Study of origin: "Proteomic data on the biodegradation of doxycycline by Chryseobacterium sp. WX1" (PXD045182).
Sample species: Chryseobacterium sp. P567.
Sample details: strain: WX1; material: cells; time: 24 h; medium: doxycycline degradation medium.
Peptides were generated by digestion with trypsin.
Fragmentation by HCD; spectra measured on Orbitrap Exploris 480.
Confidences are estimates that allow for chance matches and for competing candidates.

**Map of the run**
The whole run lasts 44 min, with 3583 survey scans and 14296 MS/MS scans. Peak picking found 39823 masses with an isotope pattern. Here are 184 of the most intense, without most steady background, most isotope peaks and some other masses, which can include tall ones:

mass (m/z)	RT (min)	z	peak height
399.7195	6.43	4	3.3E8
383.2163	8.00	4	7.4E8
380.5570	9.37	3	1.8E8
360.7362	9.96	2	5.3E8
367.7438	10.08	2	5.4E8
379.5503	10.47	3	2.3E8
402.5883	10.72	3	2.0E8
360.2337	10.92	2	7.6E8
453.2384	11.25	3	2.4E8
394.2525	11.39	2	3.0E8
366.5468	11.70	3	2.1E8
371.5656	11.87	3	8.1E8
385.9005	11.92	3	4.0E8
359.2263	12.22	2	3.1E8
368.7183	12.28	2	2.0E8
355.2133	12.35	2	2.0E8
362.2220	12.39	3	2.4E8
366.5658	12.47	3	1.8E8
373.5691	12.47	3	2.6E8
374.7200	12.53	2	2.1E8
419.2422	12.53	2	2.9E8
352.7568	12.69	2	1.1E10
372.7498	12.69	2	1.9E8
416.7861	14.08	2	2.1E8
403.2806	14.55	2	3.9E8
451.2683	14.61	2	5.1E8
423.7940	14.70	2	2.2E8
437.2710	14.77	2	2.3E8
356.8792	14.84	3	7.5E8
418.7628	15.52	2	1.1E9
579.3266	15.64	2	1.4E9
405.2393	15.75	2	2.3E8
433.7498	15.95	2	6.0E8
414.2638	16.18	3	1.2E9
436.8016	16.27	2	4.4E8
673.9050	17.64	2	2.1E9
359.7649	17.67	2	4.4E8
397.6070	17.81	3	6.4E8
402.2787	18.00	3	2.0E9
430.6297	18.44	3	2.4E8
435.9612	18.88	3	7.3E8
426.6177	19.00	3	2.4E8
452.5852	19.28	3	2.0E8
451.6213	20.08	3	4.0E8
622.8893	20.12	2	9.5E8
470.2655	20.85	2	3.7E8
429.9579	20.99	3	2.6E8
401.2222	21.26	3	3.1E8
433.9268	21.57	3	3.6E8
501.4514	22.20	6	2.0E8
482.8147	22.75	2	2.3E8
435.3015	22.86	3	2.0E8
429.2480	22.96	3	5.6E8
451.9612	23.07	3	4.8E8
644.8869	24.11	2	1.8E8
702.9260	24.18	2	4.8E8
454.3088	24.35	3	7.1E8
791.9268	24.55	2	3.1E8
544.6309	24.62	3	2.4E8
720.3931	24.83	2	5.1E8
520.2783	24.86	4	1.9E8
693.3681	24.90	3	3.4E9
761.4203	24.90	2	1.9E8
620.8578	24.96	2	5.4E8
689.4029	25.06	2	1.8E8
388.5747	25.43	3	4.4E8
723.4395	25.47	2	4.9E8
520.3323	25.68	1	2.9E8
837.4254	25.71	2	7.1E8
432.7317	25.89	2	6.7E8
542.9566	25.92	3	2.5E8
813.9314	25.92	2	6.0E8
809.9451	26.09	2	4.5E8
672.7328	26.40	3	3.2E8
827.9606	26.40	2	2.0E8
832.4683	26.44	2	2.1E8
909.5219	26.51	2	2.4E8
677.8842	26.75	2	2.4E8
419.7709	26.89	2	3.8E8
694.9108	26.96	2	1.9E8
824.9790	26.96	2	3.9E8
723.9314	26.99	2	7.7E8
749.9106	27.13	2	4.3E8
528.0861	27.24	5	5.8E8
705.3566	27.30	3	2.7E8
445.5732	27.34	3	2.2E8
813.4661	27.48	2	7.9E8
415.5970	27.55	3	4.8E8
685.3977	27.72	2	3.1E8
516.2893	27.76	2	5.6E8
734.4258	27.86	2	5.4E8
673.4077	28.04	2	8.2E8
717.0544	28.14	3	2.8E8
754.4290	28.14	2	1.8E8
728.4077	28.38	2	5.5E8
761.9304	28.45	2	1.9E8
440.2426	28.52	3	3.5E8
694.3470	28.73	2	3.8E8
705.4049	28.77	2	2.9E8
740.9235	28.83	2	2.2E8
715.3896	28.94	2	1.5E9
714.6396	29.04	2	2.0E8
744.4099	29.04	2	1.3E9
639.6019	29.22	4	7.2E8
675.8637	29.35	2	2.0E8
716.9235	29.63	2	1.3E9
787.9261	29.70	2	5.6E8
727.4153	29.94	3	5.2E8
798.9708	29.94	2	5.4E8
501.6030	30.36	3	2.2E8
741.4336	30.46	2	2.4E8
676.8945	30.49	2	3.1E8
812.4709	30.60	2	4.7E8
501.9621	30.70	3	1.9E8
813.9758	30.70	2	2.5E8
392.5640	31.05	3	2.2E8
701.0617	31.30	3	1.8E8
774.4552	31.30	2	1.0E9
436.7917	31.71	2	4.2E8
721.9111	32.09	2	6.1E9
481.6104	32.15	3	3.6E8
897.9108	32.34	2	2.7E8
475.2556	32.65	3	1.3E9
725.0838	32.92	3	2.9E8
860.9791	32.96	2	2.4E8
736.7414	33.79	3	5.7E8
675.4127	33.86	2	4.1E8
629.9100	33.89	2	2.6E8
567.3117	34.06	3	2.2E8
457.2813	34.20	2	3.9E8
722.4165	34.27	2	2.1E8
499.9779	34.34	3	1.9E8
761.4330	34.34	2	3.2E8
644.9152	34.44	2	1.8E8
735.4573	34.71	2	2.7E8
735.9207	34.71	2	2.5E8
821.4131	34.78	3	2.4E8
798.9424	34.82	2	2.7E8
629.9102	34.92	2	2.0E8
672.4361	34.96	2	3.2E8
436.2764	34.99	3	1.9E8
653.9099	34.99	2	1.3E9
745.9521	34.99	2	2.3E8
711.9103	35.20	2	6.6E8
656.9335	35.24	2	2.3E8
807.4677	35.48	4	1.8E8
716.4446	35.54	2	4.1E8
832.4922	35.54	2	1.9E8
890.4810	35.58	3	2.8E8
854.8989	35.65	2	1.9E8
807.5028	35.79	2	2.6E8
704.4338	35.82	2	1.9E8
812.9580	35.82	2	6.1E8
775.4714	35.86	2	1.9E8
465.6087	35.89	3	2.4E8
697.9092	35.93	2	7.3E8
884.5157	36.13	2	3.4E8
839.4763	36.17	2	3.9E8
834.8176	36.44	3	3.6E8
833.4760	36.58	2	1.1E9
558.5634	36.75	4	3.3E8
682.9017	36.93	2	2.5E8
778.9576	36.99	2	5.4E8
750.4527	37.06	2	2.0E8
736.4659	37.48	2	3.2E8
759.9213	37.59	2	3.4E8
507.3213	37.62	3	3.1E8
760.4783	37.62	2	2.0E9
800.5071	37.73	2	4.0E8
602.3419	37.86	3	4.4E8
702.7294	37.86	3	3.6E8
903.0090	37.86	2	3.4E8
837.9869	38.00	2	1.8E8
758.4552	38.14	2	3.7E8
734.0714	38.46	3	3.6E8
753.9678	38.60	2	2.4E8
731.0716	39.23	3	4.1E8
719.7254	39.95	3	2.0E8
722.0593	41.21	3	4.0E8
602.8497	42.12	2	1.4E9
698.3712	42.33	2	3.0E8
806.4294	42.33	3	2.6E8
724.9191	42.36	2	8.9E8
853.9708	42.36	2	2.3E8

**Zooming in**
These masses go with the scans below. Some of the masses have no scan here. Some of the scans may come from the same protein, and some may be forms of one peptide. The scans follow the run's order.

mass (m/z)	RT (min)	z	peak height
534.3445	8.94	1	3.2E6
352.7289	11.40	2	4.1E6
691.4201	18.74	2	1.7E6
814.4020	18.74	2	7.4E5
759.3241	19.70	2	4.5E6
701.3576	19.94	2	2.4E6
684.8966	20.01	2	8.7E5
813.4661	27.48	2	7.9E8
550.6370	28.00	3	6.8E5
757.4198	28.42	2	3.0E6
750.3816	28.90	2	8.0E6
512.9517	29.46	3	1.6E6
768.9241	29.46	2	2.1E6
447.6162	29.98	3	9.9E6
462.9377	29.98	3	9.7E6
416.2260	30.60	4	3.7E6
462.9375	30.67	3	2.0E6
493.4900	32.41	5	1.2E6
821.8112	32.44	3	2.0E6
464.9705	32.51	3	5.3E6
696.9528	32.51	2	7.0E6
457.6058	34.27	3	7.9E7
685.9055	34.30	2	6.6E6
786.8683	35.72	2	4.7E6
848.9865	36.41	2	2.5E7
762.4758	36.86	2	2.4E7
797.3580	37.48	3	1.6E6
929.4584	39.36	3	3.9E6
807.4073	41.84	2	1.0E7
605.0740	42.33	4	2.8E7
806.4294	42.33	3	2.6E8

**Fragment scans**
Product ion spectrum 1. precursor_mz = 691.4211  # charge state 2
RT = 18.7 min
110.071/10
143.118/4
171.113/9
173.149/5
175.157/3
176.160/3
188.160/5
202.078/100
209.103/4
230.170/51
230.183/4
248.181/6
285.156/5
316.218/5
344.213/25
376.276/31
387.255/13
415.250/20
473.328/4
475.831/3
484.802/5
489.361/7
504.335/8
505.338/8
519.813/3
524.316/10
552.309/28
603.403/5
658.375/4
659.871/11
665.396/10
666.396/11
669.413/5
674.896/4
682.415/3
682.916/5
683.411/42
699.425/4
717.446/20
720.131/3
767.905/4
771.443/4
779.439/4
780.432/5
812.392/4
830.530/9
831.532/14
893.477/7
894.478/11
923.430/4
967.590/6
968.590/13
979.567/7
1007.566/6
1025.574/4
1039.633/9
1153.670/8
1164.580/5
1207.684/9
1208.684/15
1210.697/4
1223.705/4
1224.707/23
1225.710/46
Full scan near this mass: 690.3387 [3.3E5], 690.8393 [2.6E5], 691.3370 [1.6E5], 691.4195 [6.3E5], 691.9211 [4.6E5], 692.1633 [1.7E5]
Candidate sequences:
#1 [TMT6plex]-NAHLNNLK[TMT6plex] - 0.95
Source protein: UvrABC system protein A (uvrA, A0AAD0YZV7, Chryseobacterium indologenes)
Assigned peaks: 230.170 = cleaved tag, 376.276 = y1, 552.309 = b3, 344.213 = b1, 415.250 = b2, 717.446 = y4, 387.255 = a2, 524.316 = a3, 665.396 = b4, 110.071 = imm. H, 830.530 = y5, 893.477 = b6, 489.361 = y2, 967.590 = y6, 682.916 = p-H2O 2+ isotope, 603.403 = y3, 316.218 = a1, 779.439 = b5, 519.813 = y7 2+, 682.415 = p-H2O 2+

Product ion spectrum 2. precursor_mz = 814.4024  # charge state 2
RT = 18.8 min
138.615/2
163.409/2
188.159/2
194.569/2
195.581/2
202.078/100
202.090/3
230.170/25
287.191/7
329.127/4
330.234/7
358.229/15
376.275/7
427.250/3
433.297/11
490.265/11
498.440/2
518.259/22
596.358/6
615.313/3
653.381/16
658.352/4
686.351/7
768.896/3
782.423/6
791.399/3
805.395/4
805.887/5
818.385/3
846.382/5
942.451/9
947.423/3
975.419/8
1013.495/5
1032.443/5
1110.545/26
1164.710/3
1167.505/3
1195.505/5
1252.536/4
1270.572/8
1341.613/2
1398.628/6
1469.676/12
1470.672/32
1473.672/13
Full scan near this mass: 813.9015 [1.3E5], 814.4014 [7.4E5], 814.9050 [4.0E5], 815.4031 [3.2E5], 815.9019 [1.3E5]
Candidate sequences:
#1 [TMT6plex]-GAC[Carbamidomethyl]PAC[Carbamidomethyl]EGYGK[TMT6plex] - 0.99
Source protein: UvrABC system protein A (uvrA, A0AAD0YZV7, Chryseobacterium indologenes)
Assigned peaks: 1110.545 = y8, 230.170 = cleaved tag, 518.259 = b3, 653.381 = y4, 358.229 = b2, 490.265 = a3, 433.297 = y2, 942.451 = y6, 975.419 = b7, 1270.572 = y9, 330.234 = a2, 686.351 = b5, 376.275 = y1, 287.191 = b1, 596.358 = y3, 782.423 = y5, 1013.495 = y7, 1195.505 = b9, 1032.443 = b8, 846.382 = b6, 805.887 = p-NH3 2+, 658.352 = a5, 1252.536 = b10, 329.127 = AC[Carbamidomethyl]P internal, 805.395 = p-H2O 2+, 947.423 = a7, 615.313 = b4, 1167.505 = a9, 818.385 = a6, 1341.613 = y10

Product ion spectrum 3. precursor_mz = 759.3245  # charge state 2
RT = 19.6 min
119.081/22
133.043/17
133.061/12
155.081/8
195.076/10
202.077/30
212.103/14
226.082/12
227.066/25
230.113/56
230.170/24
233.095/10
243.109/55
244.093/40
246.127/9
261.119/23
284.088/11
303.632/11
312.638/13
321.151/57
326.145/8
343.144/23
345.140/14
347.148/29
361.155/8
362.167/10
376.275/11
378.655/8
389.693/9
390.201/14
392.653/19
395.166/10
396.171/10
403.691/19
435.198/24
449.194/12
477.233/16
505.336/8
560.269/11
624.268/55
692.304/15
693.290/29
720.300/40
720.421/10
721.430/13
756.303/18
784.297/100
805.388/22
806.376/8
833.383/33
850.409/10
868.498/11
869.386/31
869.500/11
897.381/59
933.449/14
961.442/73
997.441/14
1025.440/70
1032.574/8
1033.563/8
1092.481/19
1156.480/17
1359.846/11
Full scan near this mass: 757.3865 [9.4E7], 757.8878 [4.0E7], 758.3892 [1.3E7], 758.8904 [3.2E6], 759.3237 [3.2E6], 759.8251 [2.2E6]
Candidate sequences:
#1 [TMT6plex]-C[Carbamidomethyl]SM[Oxidation]C[Carbamidomethyl]IQMTQN - 0.99
Source protein: 4Fe-4S dicluster domain-containing protein (EU348_18225, A0A411DRM4, Chryseobacterium indologenes)
Assigned peaks: 784.297 = b4, 961.442 = b6-CH4SO, 1025.440 = b6, 897.381 = b5, 624.268 = b3, 243.109 = y2-H2O, 244.093 = y2-NH3, 720.300 = b4-CH4SO, 833.383 = b5-CH4SO, 869.386 = a5, 230.170 = cleaved tag, 261.119 = y2, 343.144 = QMT-H2O internal, 1092.481 = b7-CH4SO, 756.303 = a4, 1156.480 = b7, 133.043 = imm. C(cam), 477.233 = b2, 345.140 = y3-NH3, 997.441 = a6, 390.201 = b1, 133.061 = y1, 560.269 = b3-CH4SO, 362.167 = y3, 361.155 = QMT internal

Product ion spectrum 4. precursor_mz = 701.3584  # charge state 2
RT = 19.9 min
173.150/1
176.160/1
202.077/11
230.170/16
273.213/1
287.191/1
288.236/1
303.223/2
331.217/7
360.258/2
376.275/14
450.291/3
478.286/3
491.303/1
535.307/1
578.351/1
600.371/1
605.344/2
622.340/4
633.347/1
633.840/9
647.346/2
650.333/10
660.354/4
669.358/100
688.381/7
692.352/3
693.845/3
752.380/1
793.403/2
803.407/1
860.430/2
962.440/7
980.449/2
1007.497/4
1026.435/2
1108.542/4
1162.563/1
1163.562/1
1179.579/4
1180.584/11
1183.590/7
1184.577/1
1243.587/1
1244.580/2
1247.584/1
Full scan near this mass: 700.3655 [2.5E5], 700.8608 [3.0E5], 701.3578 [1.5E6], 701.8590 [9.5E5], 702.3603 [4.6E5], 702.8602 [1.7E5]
Candidate sequences:
#1 [TMT6plex]-TFGDM[Oxidation]NDK[TMT6plex] - 0.99
Source protein: 4Fe-4S dicluster domain-containing protein (EU348_18225, A0A411DRM4, Chryseobacterium indologenes)
Assigned peaks: 669.358 = p-CH4SO 2+, 230.170 = cleaved tag, 376.275 = y1, 650.333 = b4, 962.440 = b7-CH4SO, 688.381 = y4-CH4SO, 331.217 = b1, 1007.497 = y7-CH4SO, 622.340 = a4, 478.286 = b2, 450.291 = a2, 692.352 = p-H2O 2+, 860.430 = y6-CH4SO, 303.223 = a1, 605.344 = y3, 1026.435 = b7, 491.303 = y2, 752.380 = y4, 535.307 = b3, 803.407 = y5-CH4SO

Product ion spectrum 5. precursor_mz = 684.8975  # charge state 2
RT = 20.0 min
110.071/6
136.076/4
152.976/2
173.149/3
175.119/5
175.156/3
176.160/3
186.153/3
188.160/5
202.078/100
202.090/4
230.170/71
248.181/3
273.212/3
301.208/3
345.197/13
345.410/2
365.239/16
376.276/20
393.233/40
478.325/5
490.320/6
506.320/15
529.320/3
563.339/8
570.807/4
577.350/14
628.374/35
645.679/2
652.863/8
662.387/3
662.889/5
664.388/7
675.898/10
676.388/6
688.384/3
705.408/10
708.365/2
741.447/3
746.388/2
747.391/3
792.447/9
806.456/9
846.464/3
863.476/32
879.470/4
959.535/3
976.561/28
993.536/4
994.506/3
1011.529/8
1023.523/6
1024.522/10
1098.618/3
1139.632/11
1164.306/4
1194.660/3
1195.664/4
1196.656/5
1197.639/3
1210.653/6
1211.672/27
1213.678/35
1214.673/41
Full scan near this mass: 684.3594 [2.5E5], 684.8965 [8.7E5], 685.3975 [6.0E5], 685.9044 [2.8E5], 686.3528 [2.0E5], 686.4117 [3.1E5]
Candidate sequences:
#1 [TMT6plex]-YIGTQSNK[TMT6plex] - 0.99
Source protein: Peptidase M16 (AOB46_09135, A0A0N0IWD5, Chryseobacterium indologenes)
Assigned peaks: 230.170 = cleaved tag, 393.233 = b1, 863.476 = y6, 976.561 = y7, 376.276 = y1, 365.239 = a1, 506.320 = b2, 577.350 = y3, 705.408 = y4, 675.898 = p-H2O 2+, 806.456 = y5, 792.447 = b5, 563.339 = b3, 664.388 = b4, 490.320 = y2, 676.388 = p-NH3 2+, 478.325 = a2, 879.470 = b6, 136.076 = imm. Y, 959.535 = y7-NH3, 688.384 = y4-NH3

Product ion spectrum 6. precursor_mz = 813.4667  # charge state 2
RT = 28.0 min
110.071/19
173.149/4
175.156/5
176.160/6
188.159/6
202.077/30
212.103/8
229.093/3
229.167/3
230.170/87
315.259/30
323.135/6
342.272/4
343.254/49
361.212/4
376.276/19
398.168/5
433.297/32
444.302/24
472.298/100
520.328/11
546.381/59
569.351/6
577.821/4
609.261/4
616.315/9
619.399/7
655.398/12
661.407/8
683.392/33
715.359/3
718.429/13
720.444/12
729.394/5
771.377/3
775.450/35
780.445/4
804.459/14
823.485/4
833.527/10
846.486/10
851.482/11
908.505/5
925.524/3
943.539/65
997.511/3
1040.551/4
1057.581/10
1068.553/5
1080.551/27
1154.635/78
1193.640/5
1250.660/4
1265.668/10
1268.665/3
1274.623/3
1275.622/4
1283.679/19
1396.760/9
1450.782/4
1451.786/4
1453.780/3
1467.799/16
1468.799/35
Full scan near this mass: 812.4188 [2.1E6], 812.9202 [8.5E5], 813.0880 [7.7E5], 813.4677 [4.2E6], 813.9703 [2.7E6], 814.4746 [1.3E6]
Candidate sequences:
#1 [TMT6plex]-IEPNPAGGDLGK[TMT6plex] - 0.99
Source protein: 4Fe-4S dicluster domain-containing protein (EU348_18225, A0A411DRM4, Chryseobacterium indologenes)
Assigned peaks: 472.298 = b2, 230.170 = cleaved tag, 1154.635 = y10, 943.539 = y8, 546.381 = y3, 343.254 = b1, 775.450 = y6, 683.392 = b4, 433.297 = y2, 315.259 = a1, 1080.551 = b9, 444.302 = a2, 1283.679 = y11, 376.276 = y1, 804.459 = p-H2O 2+, 718.429 = y5, 655.398 = a4, 851.482 = b6, 1265.668 = y11-H2O, 846.486 = y7, 1057.581 = y9, 661.407 = y4, 212.103 = PN internal, 569.351 = b3, 908.505 = b7, 1193.640 = b10, 398.168 = PAGGD internal, 577.821 = y10 2+, 823.485 = a6, 1250.660 = b11, 780.445 = b5, 1040.551 = y9-NH3, 925.524 = y8-H2O

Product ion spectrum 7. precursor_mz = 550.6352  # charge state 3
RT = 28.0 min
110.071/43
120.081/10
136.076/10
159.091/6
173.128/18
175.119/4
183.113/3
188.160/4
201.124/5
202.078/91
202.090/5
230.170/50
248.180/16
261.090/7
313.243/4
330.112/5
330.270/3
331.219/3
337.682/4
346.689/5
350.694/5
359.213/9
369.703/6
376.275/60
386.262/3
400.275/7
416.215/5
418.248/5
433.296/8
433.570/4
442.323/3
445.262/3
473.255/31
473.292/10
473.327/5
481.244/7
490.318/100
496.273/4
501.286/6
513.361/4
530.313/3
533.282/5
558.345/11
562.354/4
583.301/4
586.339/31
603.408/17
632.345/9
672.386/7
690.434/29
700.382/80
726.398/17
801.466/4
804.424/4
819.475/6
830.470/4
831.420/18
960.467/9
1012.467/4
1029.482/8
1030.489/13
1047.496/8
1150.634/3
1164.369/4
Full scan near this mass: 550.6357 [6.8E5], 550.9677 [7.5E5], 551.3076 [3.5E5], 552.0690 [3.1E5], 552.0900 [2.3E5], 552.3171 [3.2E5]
Candidate sequences:
#1 [TMT6plex]-ENLNMESINK[TMT6plex] - 0.99
Source protein: Peptidase M16 (AOB46_09135, A0A0N0IWD5, Chryseobacterium indologenes)
Assigned peaks: 490.318 = y2, 700.382 = b4, 376.275 = y1, 230.170 = cleaved tag, 586.339 = b3, 473.255 = b2, 690.434 = y4, 831.420 = b5, 173.128 = SI-CO internal, 603.408 = y3, 558.345 = a3, 473.292 = y2-NH3, 359.213 = b1, 960.467 = b6, 1029.482 = b7-H2O, 1047.496 = b7, 261.090 = ME internal, 672.386 = a4, 819.475 = y5, 201.124 = SI internal, 801.466 = y5-H2O, 183.113 = SI-H2O internal, 331.219 = a1, 445.262 = a2

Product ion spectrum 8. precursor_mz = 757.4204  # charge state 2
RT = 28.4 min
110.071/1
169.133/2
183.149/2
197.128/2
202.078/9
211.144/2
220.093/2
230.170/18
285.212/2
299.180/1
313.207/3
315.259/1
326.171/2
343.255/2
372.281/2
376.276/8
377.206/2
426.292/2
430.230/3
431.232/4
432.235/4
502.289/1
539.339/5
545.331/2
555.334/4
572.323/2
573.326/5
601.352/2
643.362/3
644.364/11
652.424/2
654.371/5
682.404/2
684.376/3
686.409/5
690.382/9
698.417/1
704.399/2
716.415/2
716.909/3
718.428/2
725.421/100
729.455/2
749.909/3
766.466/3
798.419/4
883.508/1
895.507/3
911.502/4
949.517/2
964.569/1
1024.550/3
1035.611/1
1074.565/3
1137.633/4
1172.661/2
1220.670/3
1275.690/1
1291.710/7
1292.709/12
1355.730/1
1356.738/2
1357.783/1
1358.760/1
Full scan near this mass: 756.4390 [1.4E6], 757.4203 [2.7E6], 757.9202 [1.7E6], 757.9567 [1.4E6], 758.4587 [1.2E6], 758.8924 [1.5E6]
Candidate sequences:
#1 [TMT6plex]-M[Oxidation]LEENLYK[TMT6plex] - 0.90
Source protein: UvrABC system protein A (uvrA, A0AAD0YZV7, Chryseobacterium indologenes)
Assigned peaks: 725.421 = p-CH4SO 2+, 230.170 = cleaved tag, 376.276 = y1, 539.339 = y2, 911.502 = b6-CH4SO, 798.419 = b5-CH4SO, 555.334 = b3-CH4SO, 1137.633 = y7, 895.507 = y5, 766.466 = y4, 1024.550 = y6, 1074.565 = b7-CH4SO, 684.376 = b4-CH4SO, 652.424 = y3, 377.206 = b1, 426.292 = b2-CH4SO

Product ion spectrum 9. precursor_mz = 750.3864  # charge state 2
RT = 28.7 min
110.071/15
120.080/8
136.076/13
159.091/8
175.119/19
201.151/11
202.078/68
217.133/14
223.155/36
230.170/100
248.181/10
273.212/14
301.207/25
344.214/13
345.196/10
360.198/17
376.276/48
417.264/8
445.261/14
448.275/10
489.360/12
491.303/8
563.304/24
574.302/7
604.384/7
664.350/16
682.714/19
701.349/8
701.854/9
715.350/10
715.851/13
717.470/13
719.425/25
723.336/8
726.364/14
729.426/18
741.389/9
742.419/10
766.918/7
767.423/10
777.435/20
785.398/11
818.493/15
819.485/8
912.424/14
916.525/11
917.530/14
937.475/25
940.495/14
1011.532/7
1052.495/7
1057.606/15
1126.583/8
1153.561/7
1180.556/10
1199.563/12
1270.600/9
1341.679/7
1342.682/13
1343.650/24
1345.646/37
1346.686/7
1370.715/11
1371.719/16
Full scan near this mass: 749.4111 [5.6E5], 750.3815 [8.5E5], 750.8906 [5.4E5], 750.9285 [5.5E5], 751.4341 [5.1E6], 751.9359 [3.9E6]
Candidate sequences:
#1 [TMT6plex]-AFDTIYAEGQR - 0.99
Source protein: UvrABC system protein A (uvrA, A0AAD0YZV7, Chryseobacterium indologenes)
Assigned peaks: 230.170 = cleaved tag, 301.207 = b1, 937.475 = y8, 563.304 = b3, 777.435 = b5, 175.119 = y1, 360.198 = y3, 664.350 = b4, 940.495 = b6, 273.212 = a1, 136.076 = imm. Y, 1199.563 = y10, 448.275 = b2, 741.389 = p-H2O 2+, 723.336 = y6, 120.080 = imm. F, 1011.532 = b7, 1052.495 = y9

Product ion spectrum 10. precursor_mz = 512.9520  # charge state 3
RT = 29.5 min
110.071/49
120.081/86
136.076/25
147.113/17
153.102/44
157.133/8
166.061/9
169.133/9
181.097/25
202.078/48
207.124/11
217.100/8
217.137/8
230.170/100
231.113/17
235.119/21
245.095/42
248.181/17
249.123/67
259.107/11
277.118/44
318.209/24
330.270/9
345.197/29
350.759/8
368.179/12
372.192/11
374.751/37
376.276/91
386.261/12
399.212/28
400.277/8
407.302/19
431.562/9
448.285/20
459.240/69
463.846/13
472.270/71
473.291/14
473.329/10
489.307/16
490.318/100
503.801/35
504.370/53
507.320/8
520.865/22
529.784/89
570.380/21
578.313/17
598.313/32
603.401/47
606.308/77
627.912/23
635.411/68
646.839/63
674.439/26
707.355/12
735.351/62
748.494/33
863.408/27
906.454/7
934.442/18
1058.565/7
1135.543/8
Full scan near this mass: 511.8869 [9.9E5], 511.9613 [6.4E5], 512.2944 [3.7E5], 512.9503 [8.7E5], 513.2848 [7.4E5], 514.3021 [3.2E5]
Candidate sequences:
#1 [TMT6plex]-N[Deamidated]NFEQALNK[TMT6plex] - 0.95
Source protein: DsbA family oxidoreductase (EU348_10585, A0A411DMM6, Chryseobacterium indologenes)
Assigned peaks: 230.170 = cleaved tag, 490.318 = y2, 376.276 = y1, 120.081 = imm. F, 606.308 = b3, 459.240 = b2, 735.351 = b4, 603.401 = y3, 345.197 = b1, 863.408 = b5, 674.439 = y4, 934.442 = b6, 578.313 = a3, 473.291 = y2-NH3, 707.355 = a4, 906.454 = a6

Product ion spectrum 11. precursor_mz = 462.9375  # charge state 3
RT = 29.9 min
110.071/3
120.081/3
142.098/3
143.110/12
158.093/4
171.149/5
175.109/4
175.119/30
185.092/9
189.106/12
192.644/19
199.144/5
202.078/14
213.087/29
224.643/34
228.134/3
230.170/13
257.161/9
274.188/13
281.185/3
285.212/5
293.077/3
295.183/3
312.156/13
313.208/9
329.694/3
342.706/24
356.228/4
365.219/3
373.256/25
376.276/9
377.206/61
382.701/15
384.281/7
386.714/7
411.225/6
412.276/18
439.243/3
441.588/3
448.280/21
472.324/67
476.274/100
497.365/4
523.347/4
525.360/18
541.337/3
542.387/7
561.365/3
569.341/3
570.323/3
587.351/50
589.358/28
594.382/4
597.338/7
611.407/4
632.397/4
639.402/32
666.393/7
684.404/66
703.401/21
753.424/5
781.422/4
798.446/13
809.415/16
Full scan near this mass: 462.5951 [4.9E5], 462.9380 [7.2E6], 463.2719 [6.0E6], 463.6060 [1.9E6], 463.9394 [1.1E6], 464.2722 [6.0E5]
Candidate sequences:
#1 [TMT6plex]-M[Oxidation]VLNPDVVVR - 0.99
Source protein: 4Fe-4S dicluster domain-containing protein (EU348_18225, A0A411DRM4, Chryseobacterium indologenes)
Assigned peaks: 476.274 = b2, 472.324 = y4, 684.404 = y6, 377.206 = b1, 587.351 = y5, 639.402 = b4-CH4SO, 175.119 = y1, 213.087 = PD internal, 589.358 = b3, 373.256 = y3, 342.706 = y6 2+, 703.401 = b4, 448.280 = a2, 412.276 = b2-CH4SO, 525.360 = b3-CH4SO, 274.188 = y2, 312.156 = PDV internal, 230.170 = cleaved tag, 798.446 = y7, 257.161 = y2-NH3, 185.092 = PD-CO internal, 666.393 = y6-H2O, 411.225 = PDVV internal, 199.144 = VV internal, 171.149 = VV-CO internal, 158.093 = y1-NH3, 781.422 = y7-NH3, 356.228 = y3-NH3, 228.134 = LN internal, 570.323 = y5-NH3, 569.341 = y5-H2O, 561.365 = a3

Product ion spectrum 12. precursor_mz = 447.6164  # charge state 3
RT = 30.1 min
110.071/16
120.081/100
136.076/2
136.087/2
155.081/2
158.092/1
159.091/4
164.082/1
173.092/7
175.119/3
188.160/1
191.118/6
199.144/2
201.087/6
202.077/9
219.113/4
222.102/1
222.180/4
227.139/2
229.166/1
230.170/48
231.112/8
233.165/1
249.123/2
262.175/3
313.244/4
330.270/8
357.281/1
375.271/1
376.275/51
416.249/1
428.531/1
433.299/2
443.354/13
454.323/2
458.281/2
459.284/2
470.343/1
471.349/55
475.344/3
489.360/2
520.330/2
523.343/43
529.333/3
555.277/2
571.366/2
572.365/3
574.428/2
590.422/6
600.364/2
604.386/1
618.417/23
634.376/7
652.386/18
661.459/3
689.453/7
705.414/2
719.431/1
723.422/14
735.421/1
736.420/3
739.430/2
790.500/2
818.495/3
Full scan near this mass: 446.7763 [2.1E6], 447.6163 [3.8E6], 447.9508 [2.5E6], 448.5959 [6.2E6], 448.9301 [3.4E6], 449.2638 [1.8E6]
Candidate sequences:
#1 K[TMT6plex]LFAEFK[TMT6plex] - 0.70
#2 [TMT6plex]-KLFAEFK[TMT6plex] - 0.05
Localization is not certain.
Source protein: 4Fe-4S dicluster domain-containing protein (EU348_18225, A0A411DRM4, Chryseobacterium indologenes), if the peptide is right
Assigned peaks, taking the likeliest candidate: 120.081 = imm. F, 471.349 = b2, 376.275 = y1, 230.170 = cleaved tag, 523.343 = y2, 618.417 = b3, 652.386 = y3, 723.422 = y4, 443.354 = a2, 330.270 = a1, 689.453 = b4, 173.092 = AE-CO internal, 634.376 = y3-H2O, 590.422 = a3, 191.118 = FA-CO internal, 201.087 = AE internal, 219.113 = FA internal, 661.459 = a4, 818.495 = b5, 262.175 = y2 2+, 790.500 = a5, 705.414 = y4-H2O, 454.323 = b2-NH3

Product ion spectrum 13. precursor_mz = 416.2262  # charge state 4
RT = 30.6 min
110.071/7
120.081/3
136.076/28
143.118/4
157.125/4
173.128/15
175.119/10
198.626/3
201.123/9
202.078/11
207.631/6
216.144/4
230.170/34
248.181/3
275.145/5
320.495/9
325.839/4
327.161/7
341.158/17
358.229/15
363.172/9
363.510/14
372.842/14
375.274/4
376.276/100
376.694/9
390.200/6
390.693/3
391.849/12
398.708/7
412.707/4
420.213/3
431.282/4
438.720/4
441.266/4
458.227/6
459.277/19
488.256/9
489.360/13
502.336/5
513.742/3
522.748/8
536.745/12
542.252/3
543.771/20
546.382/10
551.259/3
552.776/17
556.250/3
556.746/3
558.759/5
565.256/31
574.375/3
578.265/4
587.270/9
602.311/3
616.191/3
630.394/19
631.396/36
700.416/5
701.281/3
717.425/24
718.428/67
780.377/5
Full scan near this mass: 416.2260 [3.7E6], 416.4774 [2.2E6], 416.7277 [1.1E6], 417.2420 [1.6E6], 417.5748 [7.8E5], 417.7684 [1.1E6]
Candidate sequences: unidentified

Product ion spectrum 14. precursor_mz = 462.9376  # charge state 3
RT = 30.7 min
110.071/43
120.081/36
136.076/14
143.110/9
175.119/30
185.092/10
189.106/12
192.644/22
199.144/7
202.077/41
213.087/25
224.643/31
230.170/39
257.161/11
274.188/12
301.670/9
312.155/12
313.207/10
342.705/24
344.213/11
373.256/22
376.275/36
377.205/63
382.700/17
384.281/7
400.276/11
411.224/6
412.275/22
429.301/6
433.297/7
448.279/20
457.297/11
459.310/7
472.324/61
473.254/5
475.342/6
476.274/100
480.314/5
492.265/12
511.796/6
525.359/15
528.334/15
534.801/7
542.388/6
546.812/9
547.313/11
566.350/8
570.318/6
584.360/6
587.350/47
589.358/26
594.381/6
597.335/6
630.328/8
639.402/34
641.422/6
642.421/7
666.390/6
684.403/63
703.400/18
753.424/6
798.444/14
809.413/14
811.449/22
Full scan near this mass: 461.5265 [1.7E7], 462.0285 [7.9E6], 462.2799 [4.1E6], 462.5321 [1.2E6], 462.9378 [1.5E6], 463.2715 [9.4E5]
Same precursor as scan 11. Shared peaks include scan 11's y1, y2, y3, y4, y5, y6, y6 2+ and y7.
Candidate sequences:
#1 [TMT6plex]-M[Oxidation]VLNPDVVVR - 0.99
Source protein: 4Fe-4S dicluster domain-containing protein (EU348_18225, A0A411DRM4, Chryseobacterium indologenes)
Assigned peaks: 476.274 = b2, 684.403 = y6, 377.205 = b1, 472.324 = y4, 587.350 = y5, 230.170 = cleaved tag, 639.402 = b4-CH4SO, 175.119 = y1, 589.358 = b3, 213.087 = PD internal, 342.705 = y6 2+, 412.275 = b2-CH4SO, 373.256 = y3, 448.279 = a2, 703.400 = b4, 525.359 = b3-CH4SO, 798.444 = y7, 312.155 = PDV internal, 274.188 = y2, 257.161 = y2-NH3, 185.092 = PD-CO internal, 199.144 = VV internal, 666.390 = y6-H2O, 411.224 = PDVV internal, 570.318 = y5-NH3

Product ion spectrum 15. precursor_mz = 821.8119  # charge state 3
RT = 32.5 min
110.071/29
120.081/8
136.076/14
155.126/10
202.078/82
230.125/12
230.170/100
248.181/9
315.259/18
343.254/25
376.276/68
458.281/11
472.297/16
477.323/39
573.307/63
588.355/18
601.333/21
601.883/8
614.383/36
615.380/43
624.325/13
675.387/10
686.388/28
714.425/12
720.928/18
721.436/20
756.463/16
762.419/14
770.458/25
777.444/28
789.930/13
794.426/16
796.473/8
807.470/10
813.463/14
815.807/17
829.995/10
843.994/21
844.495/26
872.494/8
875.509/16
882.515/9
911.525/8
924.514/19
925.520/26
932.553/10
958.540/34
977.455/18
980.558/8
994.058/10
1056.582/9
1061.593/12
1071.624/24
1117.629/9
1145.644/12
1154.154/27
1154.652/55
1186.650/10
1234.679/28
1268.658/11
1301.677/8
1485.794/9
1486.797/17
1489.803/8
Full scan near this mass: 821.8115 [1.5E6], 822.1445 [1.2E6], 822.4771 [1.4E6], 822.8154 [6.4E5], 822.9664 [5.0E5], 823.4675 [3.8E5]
Candidate sequences:
#1 [TMT6plex]-LEEIGTK[TMT6plex]PNVFYHTK[TMT6plex] - 0.99
Source protein: 4Fe-4S dicluster domain-containing protein (EU348_18225, A0A411DRM4, Chryseobacterium indologenes)
Assigned peaks: 230.170 = cleaved tag, 376.276 = y1, 615.380 = b7 2+, 477.323 = y2, 614.383 = y3, 110.071 = imm. H, 1234.679 = y8, 777.444 = y4, 844.495 = a6, 925.520 = b12 2+, 343.254 = b1, 770.458 = b10 2+, 601.333 = b3, 843.994 = b11 2+, 721.436 = b9 2+ isotope, 924.514 = y5, 315.259 = a1, 720.928 = b9 2+, 815.807 = p-H2O 3+, 875.509 = y11 2+, 472.297 = b2, 136.076 = imm. Y, 714.425 = b4, 994.058 = b13 2+, 120.081 = imm. F, 872.494 = b6, 796.473 = y9 2+

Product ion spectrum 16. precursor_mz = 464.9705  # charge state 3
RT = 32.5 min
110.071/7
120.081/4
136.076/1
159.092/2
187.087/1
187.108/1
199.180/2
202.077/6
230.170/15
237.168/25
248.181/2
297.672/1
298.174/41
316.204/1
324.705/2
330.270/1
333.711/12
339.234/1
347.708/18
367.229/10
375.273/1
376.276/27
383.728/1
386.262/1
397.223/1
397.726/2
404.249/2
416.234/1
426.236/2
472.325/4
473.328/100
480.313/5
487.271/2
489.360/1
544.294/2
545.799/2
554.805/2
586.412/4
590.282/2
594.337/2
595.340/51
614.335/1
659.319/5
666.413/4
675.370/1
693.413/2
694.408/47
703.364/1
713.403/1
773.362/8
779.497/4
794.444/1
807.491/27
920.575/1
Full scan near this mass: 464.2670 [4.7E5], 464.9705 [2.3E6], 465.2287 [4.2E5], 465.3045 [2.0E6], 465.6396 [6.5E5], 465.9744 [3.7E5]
Candidate sequences:
#1 [TMT6plex]-HIDVLIPK[TMT6plex] - 0.95
Source protein: UvrABC system protein A (uvrA, A0AAD0YZV7, Chryseobacterium indologenes)
Assigned peaks: 473.328 = y2, 595.340 = b3, 694.408 = b4, 298.174 = b3 2+, 807.491 = b5, 376.276 = y1, 237.168 = y2 2+, 347.708 = b4 2+, 230.170 = cleaved tag, 367.229 = b1, 110.071 = imm. H, 480.313 = b2, 779.497 = a5, 586.412 = y3, 666.413 = a4, 404.249 = b5 2+, 339.234 = a1, 920.575 = b6

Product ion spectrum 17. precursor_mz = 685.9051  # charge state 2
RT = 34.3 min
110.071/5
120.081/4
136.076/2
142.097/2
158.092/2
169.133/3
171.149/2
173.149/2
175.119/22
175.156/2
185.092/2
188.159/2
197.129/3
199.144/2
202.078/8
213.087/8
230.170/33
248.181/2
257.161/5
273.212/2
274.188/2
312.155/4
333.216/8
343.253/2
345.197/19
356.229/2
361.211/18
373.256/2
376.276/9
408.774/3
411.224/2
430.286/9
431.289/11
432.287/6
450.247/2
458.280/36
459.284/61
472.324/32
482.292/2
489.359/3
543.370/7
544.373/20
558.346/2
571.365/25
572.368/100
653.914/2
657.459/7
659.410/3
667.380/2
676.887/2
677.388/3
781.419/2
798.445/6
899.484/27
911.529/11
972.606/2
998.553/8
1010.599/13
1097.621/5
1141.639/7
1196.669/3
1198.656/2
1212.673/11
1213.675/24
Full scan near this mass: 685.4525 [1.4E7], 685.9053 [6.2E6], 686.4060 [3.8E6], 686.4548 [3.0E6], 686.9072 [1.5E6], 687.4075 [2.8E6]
Compared with scan 11, the neutral mass is about 16.00 Da lighter. Shared peaks include scan 11's y1, y2, y3, y4 and y7. Shifted by that mass: that scan's b1 to 361.211.
Candidate sequences:
#1 [TMT6plex]-MVLNPDVVVR - 0.99
Source protein: 4Fe-4S dicluster domain-containing protein (EU348_18225, A0A411DRM4, Chryseobacterium indologenes)
Assigned peaks: 230.170 = cleaved tag, 472.324 = y4, 899.484 = b6, 175.119 = y1, 361.211 = b1, 1010.599 = y9, 911.529 = y8, 998.553 = b7, 333.216 = a1, 798.445 = y7, 432.287 = a2, 1097.621 = b8, 257.161 = y2-NH3, 312.155 = PDV internal, 677.388 = p-NH3 2+, 411.224 = PDVV internal, 158.092 = y1-NH3, 274.188 = y2, 781.419 = y7-NH3, 356.229 = y3-NH3, 373.256 = y3, 667.380 = y6-NH3

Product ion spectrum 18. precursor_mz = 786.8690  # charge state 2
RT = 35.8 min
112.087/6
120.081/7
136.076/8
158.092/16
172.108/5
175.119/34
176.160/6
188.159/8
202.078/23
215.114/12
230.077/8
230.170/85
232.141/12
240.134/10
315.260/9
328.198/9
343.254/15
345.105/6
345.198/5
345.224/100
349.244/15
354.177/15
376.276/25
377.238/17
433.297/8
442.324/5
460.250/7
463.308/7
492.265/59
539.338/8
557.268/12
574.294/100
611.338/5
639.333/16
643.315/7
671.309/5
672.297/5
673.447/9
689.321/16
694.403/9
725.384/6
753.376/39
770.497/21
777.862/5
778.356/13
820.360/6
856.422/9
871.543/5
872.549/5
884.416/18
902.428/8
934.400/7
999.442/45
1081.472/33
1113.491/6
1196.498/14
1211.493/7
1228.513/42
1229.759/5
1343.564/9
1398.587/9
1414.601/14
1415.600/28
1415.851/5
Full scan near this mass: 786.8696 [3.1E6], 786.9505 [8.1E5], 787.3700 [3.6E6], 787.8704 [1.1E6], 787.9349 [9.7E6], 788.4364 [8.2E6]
Candidate sequences:
#1 [TMT6plex]-FDFNMN[Deamidated]NDLGR - 0.99
Source protein: 4Fe-4S dicluster domain-containing protein (EU348_18225, A0A411DRM4, Chryseobacterium indologenes)
Assigned peaks: 574.294 = y5, 345.224 = y3, 230.170 = cleaved tag, 492.265 = b2, 999.442 = b6, 1228.513 = b8, 753.376 = b4, 175.119 = y1, 1081.472 = y9, 884.416 = b5, 377.238 = b1, 639.333 = b3, 689.321 = y6, 158.092 = y1-NH3, 349.244 = a1, 1196.498 = y10, 778.356 = p-NH3 2+, 557.268 = y5-NH3, 232.141 = y2, 215.114 = y2-NH3, 856.422 = a5, 328.198 = y3-NH3, 230.077 = N[Deamidated]N internal, 1211.493 = b8-NH3, 120.081 = imm. F, 460.250 = y4, 934.400 = y8, 345.105 = N[Deamidated]ND internal, 112.087 = imm. R-NH3, 820.360 = y7, 1113.491 = b7, 725.384 = a4, 672.297 = y6-NH3, 671.309 = y6-H2O, 611.338 = a3, 777.862 = p-H2O 2+

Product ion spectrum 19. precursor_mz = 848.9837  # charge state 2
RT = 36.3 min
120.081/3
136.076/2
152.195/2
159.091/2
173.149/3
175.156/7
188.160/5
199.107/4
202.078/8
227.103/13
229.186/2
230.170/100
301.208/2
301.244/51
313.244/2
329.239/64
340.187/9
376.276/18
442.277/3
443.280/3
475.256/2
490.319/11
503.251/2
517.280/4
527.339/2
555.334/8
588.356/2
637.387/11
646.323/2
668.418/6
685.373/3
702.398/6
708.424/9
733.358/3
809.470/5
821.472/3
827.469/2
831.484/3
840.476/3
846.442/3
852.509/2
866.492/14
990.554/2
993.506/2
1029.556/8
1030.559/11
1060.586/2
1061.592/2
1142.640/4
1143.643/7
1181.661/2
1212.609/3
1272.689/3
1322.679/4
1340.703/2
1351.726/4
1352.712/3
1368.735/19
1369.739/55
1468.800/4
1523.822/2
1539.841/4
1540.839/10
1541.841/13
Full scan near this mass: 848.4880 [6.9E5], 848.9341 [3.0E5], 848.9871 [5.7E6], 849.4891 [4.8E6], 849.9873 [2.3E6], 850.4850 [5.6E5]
Candidate sequences:
#1 [TMT6plex]-VPELYGTAFNK[TMT6plex] - 0.99
Source protein: 4Fe-4S dicluster domain-containing protein (EU348_18225, A0A411DRM4, Chryseobacterium indologenes)
Assigned peaks: 230.170 = cleaved tag, 329.239 = b1, 301.244 = a1, 1368.735 = y10, 376.276 = y1, 866.492 = y6, 227.103 = PE internal, 1030.559 = y7 isotope, 490.319 = y2, 637.387 = y3, 340.187 = PEL internal, 708.424 = y4, 1029.556 = y7, 555.334 = b3, 668.418 = b4, 809.470 = y5, 199.107 = PE-CO internal, 1142.640 = y8, 831.484 = b5, 840.476 = p-NH3 2+, 120.081 = imm. F, 1061.592 = b8 isotope, 136.076 = imm. Y, 527.339 = a3, 1060.586 = b8, 503.251 = PELY internal

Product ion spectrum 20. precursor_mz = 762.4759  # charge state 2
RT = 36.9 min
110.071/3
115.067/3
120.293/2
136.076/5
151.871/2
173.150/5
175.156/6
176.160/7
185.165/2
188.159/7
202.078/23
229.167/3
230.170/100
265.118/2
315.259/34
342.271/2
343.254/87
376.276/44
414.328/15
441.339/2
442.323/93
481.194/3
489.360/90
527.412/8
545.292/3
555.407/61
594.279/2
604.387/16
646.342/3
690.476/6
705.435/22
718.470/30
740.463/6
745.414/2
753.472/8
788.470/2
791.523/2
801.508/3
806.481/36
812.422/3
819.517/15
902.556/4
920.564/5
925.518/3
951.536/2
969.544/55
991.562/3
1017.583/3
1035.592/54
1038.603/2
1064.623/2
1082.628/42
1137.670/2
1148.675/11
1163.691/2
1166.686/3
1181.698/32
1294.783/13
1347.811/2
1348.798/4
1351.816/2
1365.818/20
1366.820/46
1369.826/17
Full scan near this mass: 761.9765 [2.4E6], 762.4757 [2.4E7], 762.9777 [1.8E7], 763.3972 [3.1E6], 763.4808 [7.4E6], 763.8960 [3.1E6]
Candidate sequences:
#1 [TMT6plex]-LVIYTTDIK[TMT6plex] - 0.99
Source protein: RidA family protein (EU348_05890, A0A411DK49, Chryseobacterium indologenes)
Assigned peaks: 230.170 = cleaved tag, 442.323 = b2, 489.360 = y2, 343.254 = b1, 555.407 = b3, 969.544 = y6, 1035.592 = b7, 376.276 = y1, 1082.628 = y7, 806.481 = y5, 315.259 = a1, 1181.698 = y8, 718.470 = b4, 705.435 = y4, 604.387 = y3, 414.328 = a2, 819.517 = b5, 1148.675 = b8, 753.472 = p-H2O 2+, 527.412 = a3, 690.476 = a4, 920.564 = b6, 136.076 = imm. Y, 902.556 = b6-H2O, 481.194 = YTTD internal, 1017.583 = b7-H2O, 801.508 = b5-H2O, 951.536 = y6-H2O, 788.470 = y5-H2O, 791.523 = a5, 265.118 = YT internal, 1064.623 = y7-H2O, 1163.691 = y8-H2O

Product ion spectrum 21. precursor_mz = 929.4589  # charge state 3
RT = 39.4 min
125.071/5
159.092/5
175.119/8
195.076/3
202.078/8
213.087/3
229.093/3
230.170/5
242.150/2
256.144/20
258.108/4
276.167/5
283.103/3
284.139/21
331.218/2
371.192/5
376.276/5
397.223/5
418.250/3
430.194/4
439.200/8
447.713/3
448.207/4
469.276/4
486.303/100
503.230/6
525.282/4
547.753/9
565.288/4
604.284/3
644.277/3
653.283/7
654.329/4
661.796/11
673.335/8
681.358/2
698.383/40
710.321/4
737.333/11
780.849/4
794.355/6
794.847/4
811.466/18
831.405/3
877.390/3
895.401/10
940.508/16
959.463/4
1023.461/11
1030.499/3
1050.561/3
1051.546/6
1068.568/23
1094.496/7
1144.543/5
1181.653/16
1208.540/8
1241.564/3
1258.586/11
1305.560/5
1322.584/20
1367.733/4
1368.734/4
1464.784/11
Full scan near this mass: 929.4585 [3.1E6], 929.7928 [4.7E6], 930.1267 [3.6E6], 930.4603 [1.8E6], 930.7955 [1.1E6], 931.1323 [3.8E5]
Candidate sequences:
#1 [TMT6plex]-TSM[Oxidation]GDGTQANNPWLQELPDPITR - 0.99
Source protein: 4Fe-4S dicluster domain-containing protein (EU348_18225, A0A411DRM4, Chryseobacterium indologenes)
Assigned peaks: 486.303 = y4, 698.383 = y6, 1068.568 = y9, 284.139 = PW internal, 256.144 = PW-CO internal, 1322.584 = b11, 811.466 = y7, 1181.653 = y10, 940.508 = y8, 737.333 = b5, 1464.784 = y12, 1023.461 = b8, 1258.586 = b11-CH4SO, 895.401 = b7, 1208.540 = b10, 175.119 = y1, 673.335 = b5-CH4SO, 1094.496 = b9, 1051.546 = y9-NH3, 794.355 = b6, 230.170 = cleaved tag, 159.092 = imm. W, 1305.560 = b11-NH3, 397.223 = PWL internal, 1144.543 = b10-CH4SO, 276.167 = y2, 371.192 = LQE internal, 565.288 = b3, 959.463 = b8-CH4SO, 469.276 = y4-NH3, 1368.734 = y11 isotope, 654.329 = PWLQE internal, 258.108 = QE internal, 525.282 = PWLQ internal, 1367.733 = y11, 877.390 = b7-H2O, 831.405 = b7-CH4SO, 1030.499 = b9-CH4SO, 418.250 = b2, 1050.561 = y9-H2O, 213.087 = PD internal, 229.093 = NN internal, 242.150 = LQ internal, 681.358 = y6-NH3, 331.218 = b1

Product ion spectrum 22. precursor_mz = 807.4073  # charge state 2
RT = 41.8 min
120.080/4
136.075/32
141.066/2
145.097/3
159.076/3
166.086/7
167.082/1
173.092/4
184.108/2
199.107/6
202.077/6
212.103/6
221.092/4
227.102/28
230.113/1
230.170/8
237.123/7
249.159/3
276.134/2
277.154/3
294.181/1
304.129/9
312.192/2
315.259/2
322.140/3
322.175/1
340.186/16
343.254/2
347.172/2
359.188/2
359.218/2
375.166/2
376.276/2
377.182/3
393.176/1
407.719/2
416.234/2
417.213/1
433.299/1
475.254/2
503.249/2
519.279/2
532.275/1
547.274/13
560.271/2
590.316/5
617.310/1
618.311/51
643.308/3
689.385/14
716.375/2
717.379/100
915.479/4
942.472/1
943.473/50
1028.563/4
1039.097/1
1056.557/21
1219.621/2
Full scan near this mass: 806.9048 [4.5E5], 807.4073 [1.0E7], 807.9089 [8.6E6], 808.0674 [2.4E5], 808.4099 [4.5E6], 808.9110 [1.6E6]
Candidate sequences:
#1 [TMT6plex]-EGMAVPELYGTAF - 0.99
Source protein: 4Fe-4S dicluster domain-containing protein (EU348_18225, A0A411DRM4, Chryseobacterium indologenes)
Assigned peaks: 717.379 = b5, 618.311 = b4, 943.473 = b7, 136.075 = imm. Y, 227.102 = PE internal, 1056.557 = b8, 340.186 = PEL internal, 689.385 = a5, 547.274 = b3, 304.129 = YGT-H2O internal, 230.170 = cleaved tag, 237.123 = y2, 166.086 = y1, 212.103 = GTA-H2O internal, 199.107 = PE-CO internal, 590.316 = a4, 915.479 = a7, 173.092 = TA internal, 120.080 = imm. F, 221.092 = YG internal, 1028.563 = a8, 145.097 = TA-CO internal, 249.159 = LY-CO internal, 322.140 = YGT internal, 377.182 = y4-H2O, 277.154 = LY internal, 159.076 = GT internal, 519.279 = a3, 141.066 = GT-H2O internal, 1219.621 = b9, 416.234 = b2, 560.271 = PELYG internal, 503.249 = PELY internal, 322.175 = PEL-H2O internal, 393.176 = YGTA internal, 230.113 = GTA internal

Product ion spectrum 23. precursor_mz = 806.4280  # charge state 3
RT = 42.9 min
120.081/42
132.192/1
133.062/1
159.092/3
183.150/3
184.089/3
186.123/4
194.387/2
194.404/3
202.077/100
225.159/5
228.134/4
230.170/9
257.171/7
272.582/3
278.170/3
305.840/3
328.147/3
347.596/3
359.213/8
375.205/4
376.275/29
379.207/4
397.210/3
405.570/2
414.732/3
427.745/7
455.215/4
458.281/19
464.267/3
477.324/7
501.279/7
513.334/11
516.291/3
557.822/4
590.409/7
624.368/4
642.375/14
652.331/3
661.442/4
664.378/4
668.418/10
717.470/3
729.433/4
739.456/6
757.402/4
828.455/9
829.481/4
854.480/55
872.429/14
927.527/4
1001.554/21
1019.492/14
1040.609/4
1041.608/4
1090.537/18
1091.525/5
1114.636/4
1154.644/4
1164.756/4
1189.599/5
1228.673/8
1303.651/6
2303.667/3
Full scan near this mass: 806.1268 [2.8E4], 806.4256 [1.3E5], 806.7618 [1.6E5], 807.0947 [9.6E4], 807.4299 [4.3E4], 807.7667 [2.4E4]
Candidate sequences:
#1 [TMT6plex]-EVPLADFINVAFDDEHK[TMT6plex] - 0.99
Source protein: 4Fe-4S dicluster domain-containing protein (EU348_18225, A0A411DRM4, Chryseobacterium indologenes)
Assigned peaks: 854.480 = b6, 120.081 = imm. F, 376.275 = y1, 1001.554 = b7, 458.281 = b2, 1090.537 = y7, 642.375 = y3, 1019.492 = y6, 872.429 = y5, 513.334 = y2, 668.418 = b4, 230.170 = cleaved tag, 1228.673 = b9, 359.213 = b1, 257.171 = y2 2+, 1303.651 = y9, 739.456 = b5, 1189.599 = y8, 1114.636 = b8, 228.134 = IN internal, 757.402 = y4, 375.205 = FIN internal, 624.368 = y3-H2O, 379.207 = y4 2+, 652.331 = y9 2+, 397.210 = PLAD internal

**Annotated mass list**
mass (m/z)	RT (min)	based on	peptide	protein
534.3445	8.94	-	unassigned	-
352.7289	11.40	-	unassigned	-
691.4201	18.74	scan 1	[TMT6plex]-NAHLNNLK[TMT6plex]	uvrA
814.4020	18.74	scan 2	[TMT6plex]-GAC[Carbamidomethyl]PAC[Carbamidomethyl]EGYGK[TMT6plex]	uvrA
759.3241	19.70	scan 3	[TMT6plex]-C[Carbamidomethyl]SM[Oxidation]C[Carbamidomethyl]IQMTQN	4Fe-4S dicluster domain-containing protein (A0A411DRM4)
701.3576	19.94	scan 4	[TMT6plex]-TFGDM[Oxidation]NDK[TMT6plex]	4Fe-4S dicluster domain-containing protein (A0A411DRM4)
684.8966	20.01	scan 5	[TMT6plex]-YIGTQSNK[TMT6plex]	Peptidase M16 (A0A0N0IWD5)
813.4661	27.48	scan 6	[TMT6plex]-IEPNPAGGDLGK[TMT6plex]	4Fe-4S dicluster domain-containing protein (A0A411DRM4)
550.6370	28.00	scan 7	[TMT6plex]-ENLNMESINK[TMT6plex]	Peptidase M16 (A0A0N0IWD5)
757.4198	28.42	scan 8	[TMT6plex]-M[Oxidation]LEENLYK[TMT6plex]	uvrA
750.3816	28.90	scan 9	[TMT6plex]-AFDTIYAEGQR	uvrA
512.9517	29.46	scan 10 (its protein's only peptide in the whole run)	[TMT6plex]-N[Deamidated]NFEQALNK[TMT6plex]	DsbA family oxidoreductase (A0A411DMM6) (rests on one peptide)
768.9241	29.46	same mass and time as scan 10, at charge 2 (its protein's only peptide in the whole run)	[TMT6plex]-N[Deamidated]NFEQALNK[TMT6plex]	DsbA family oxidoreductase (A0A411DMM6) (rests on one peptide)
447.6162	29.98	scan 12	K[TMT6plex]LFAEFK[TMT6plex] (uncertain)	4Fe-4S dicluster domain-containing protein (A0A411DRM4), if the peptide is right
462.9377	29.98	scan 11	[TMT6plex]-M[Oxidation]VLNPDVVVR	4Fe-4S dicluster domain-containing protein (A0A411DRM4)
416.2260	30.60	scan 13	unassigned	-
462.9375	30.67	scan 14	[TMT6plex]-M[Oxidation]VLNPDVVVR	4Fe-4S dicluster domain-containing protein (A0A411DRM4)
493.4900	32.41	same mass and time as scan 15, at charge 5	[TMT6plex]-LEEIGTK[TMT6plex]PNVFYHTK[TMT6plex]	4Fe-4S dicluster domain-containing protein (A0A411DRM4)
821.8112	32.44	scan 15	[TMT6plex]-LEEIGTK[TMT6plex]PNVFYHTK[TMT6plex]	4Fe-4S dicluster domain-containing protein (A0A411DRM4)
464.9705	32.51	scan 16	[TMT6plex]-HIDVLIPK[TMT6plex]	uvrA
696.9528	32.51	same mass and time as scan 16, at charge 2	[TMT6plex]-HIDVLIPK[TMT6plex]	uvrA
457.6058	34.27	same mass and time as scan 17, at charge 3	[TMT6plex]-MVLNPDVVVR	4Fe-4S dicluster domain-containing protein (A0A411DRM4)
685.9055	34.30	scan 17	[TMT6plex]-MVLNPDVVVR	4Fe-4S dicluster domain-containing protein (A0A411DRM4)
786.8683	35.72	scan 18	[TMT6plex]-FDFNMN[Deamidated]NDLGR	4Fe-4S dicluster domain-containing protein (A0A411DRM4)
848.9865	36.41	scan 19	[TMT6plex]-VPELYGTAFNK[TMT6plex]	4Fe-4S dicluster domain-containing protein (A0A411DRM4)
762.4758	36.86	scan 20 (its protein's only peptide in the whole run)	[TMT6plex]-LVIYTTDIK[TMT6plex]	RidA family protein (A0A411DK49) (rests on one peptide)
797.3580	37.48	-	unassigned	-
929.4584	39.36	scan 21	[TMT6plex]-TSM[Oxidation]GDGTQANNPWLQELPDPITR	4Fe-4S dicluster domain-containing protein (A0A411DRM4)
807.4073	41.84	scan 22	[TMT6plex]-EGMAVPELYGTAF	4Fe-4S dicluster domain-containing protein (A0A411DRM4)
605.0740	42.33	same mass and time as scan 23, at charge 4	[TMT6plex]-EVPLADFINVAFDDEHK[TMT6plex]	4Fe-4S dicluster domain-containing protein (A0A411DRM4)
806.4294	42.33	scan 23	[TMT6plex]-EVPLADFINVAFDDEHK[TMT6plex]	4Fe-4S dicluster domain-containing protein (A0A411DRM4)

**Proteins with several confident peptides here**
- Scans 1, 2, 8, 9 and 16: 5 peptides of UvrABC system protein A (uvrA, A0AAD0YZV7, Chryseobacterium indologenes). These scans cover residues 17-32, 50-60, 283-293 and 372-379 of its 930 residues.
- Scans 3, 4, 6, 11, 14, 15, 17, 18, 19, 21, 22 and 23: 10 peptides of 4Fe-4S dicluster domain-containing protein (EU348_18225, A0A411DRM4, Chryseobacterium indologenes). These scans cover residues 119-130, 555-577, 700-716, 812-826, 907-927, 935-944, 975-982 and 999-1013 of its 1020 residues. Scan 12 may belong here too.
- Scans 5 and 7: 2 peptides of Peptidase M16 (AOB46_09135, A0A0N0IWD5, Chryseobacterium indologenes). These scans cover residues 842-849 and 946-955 of its 970 residues.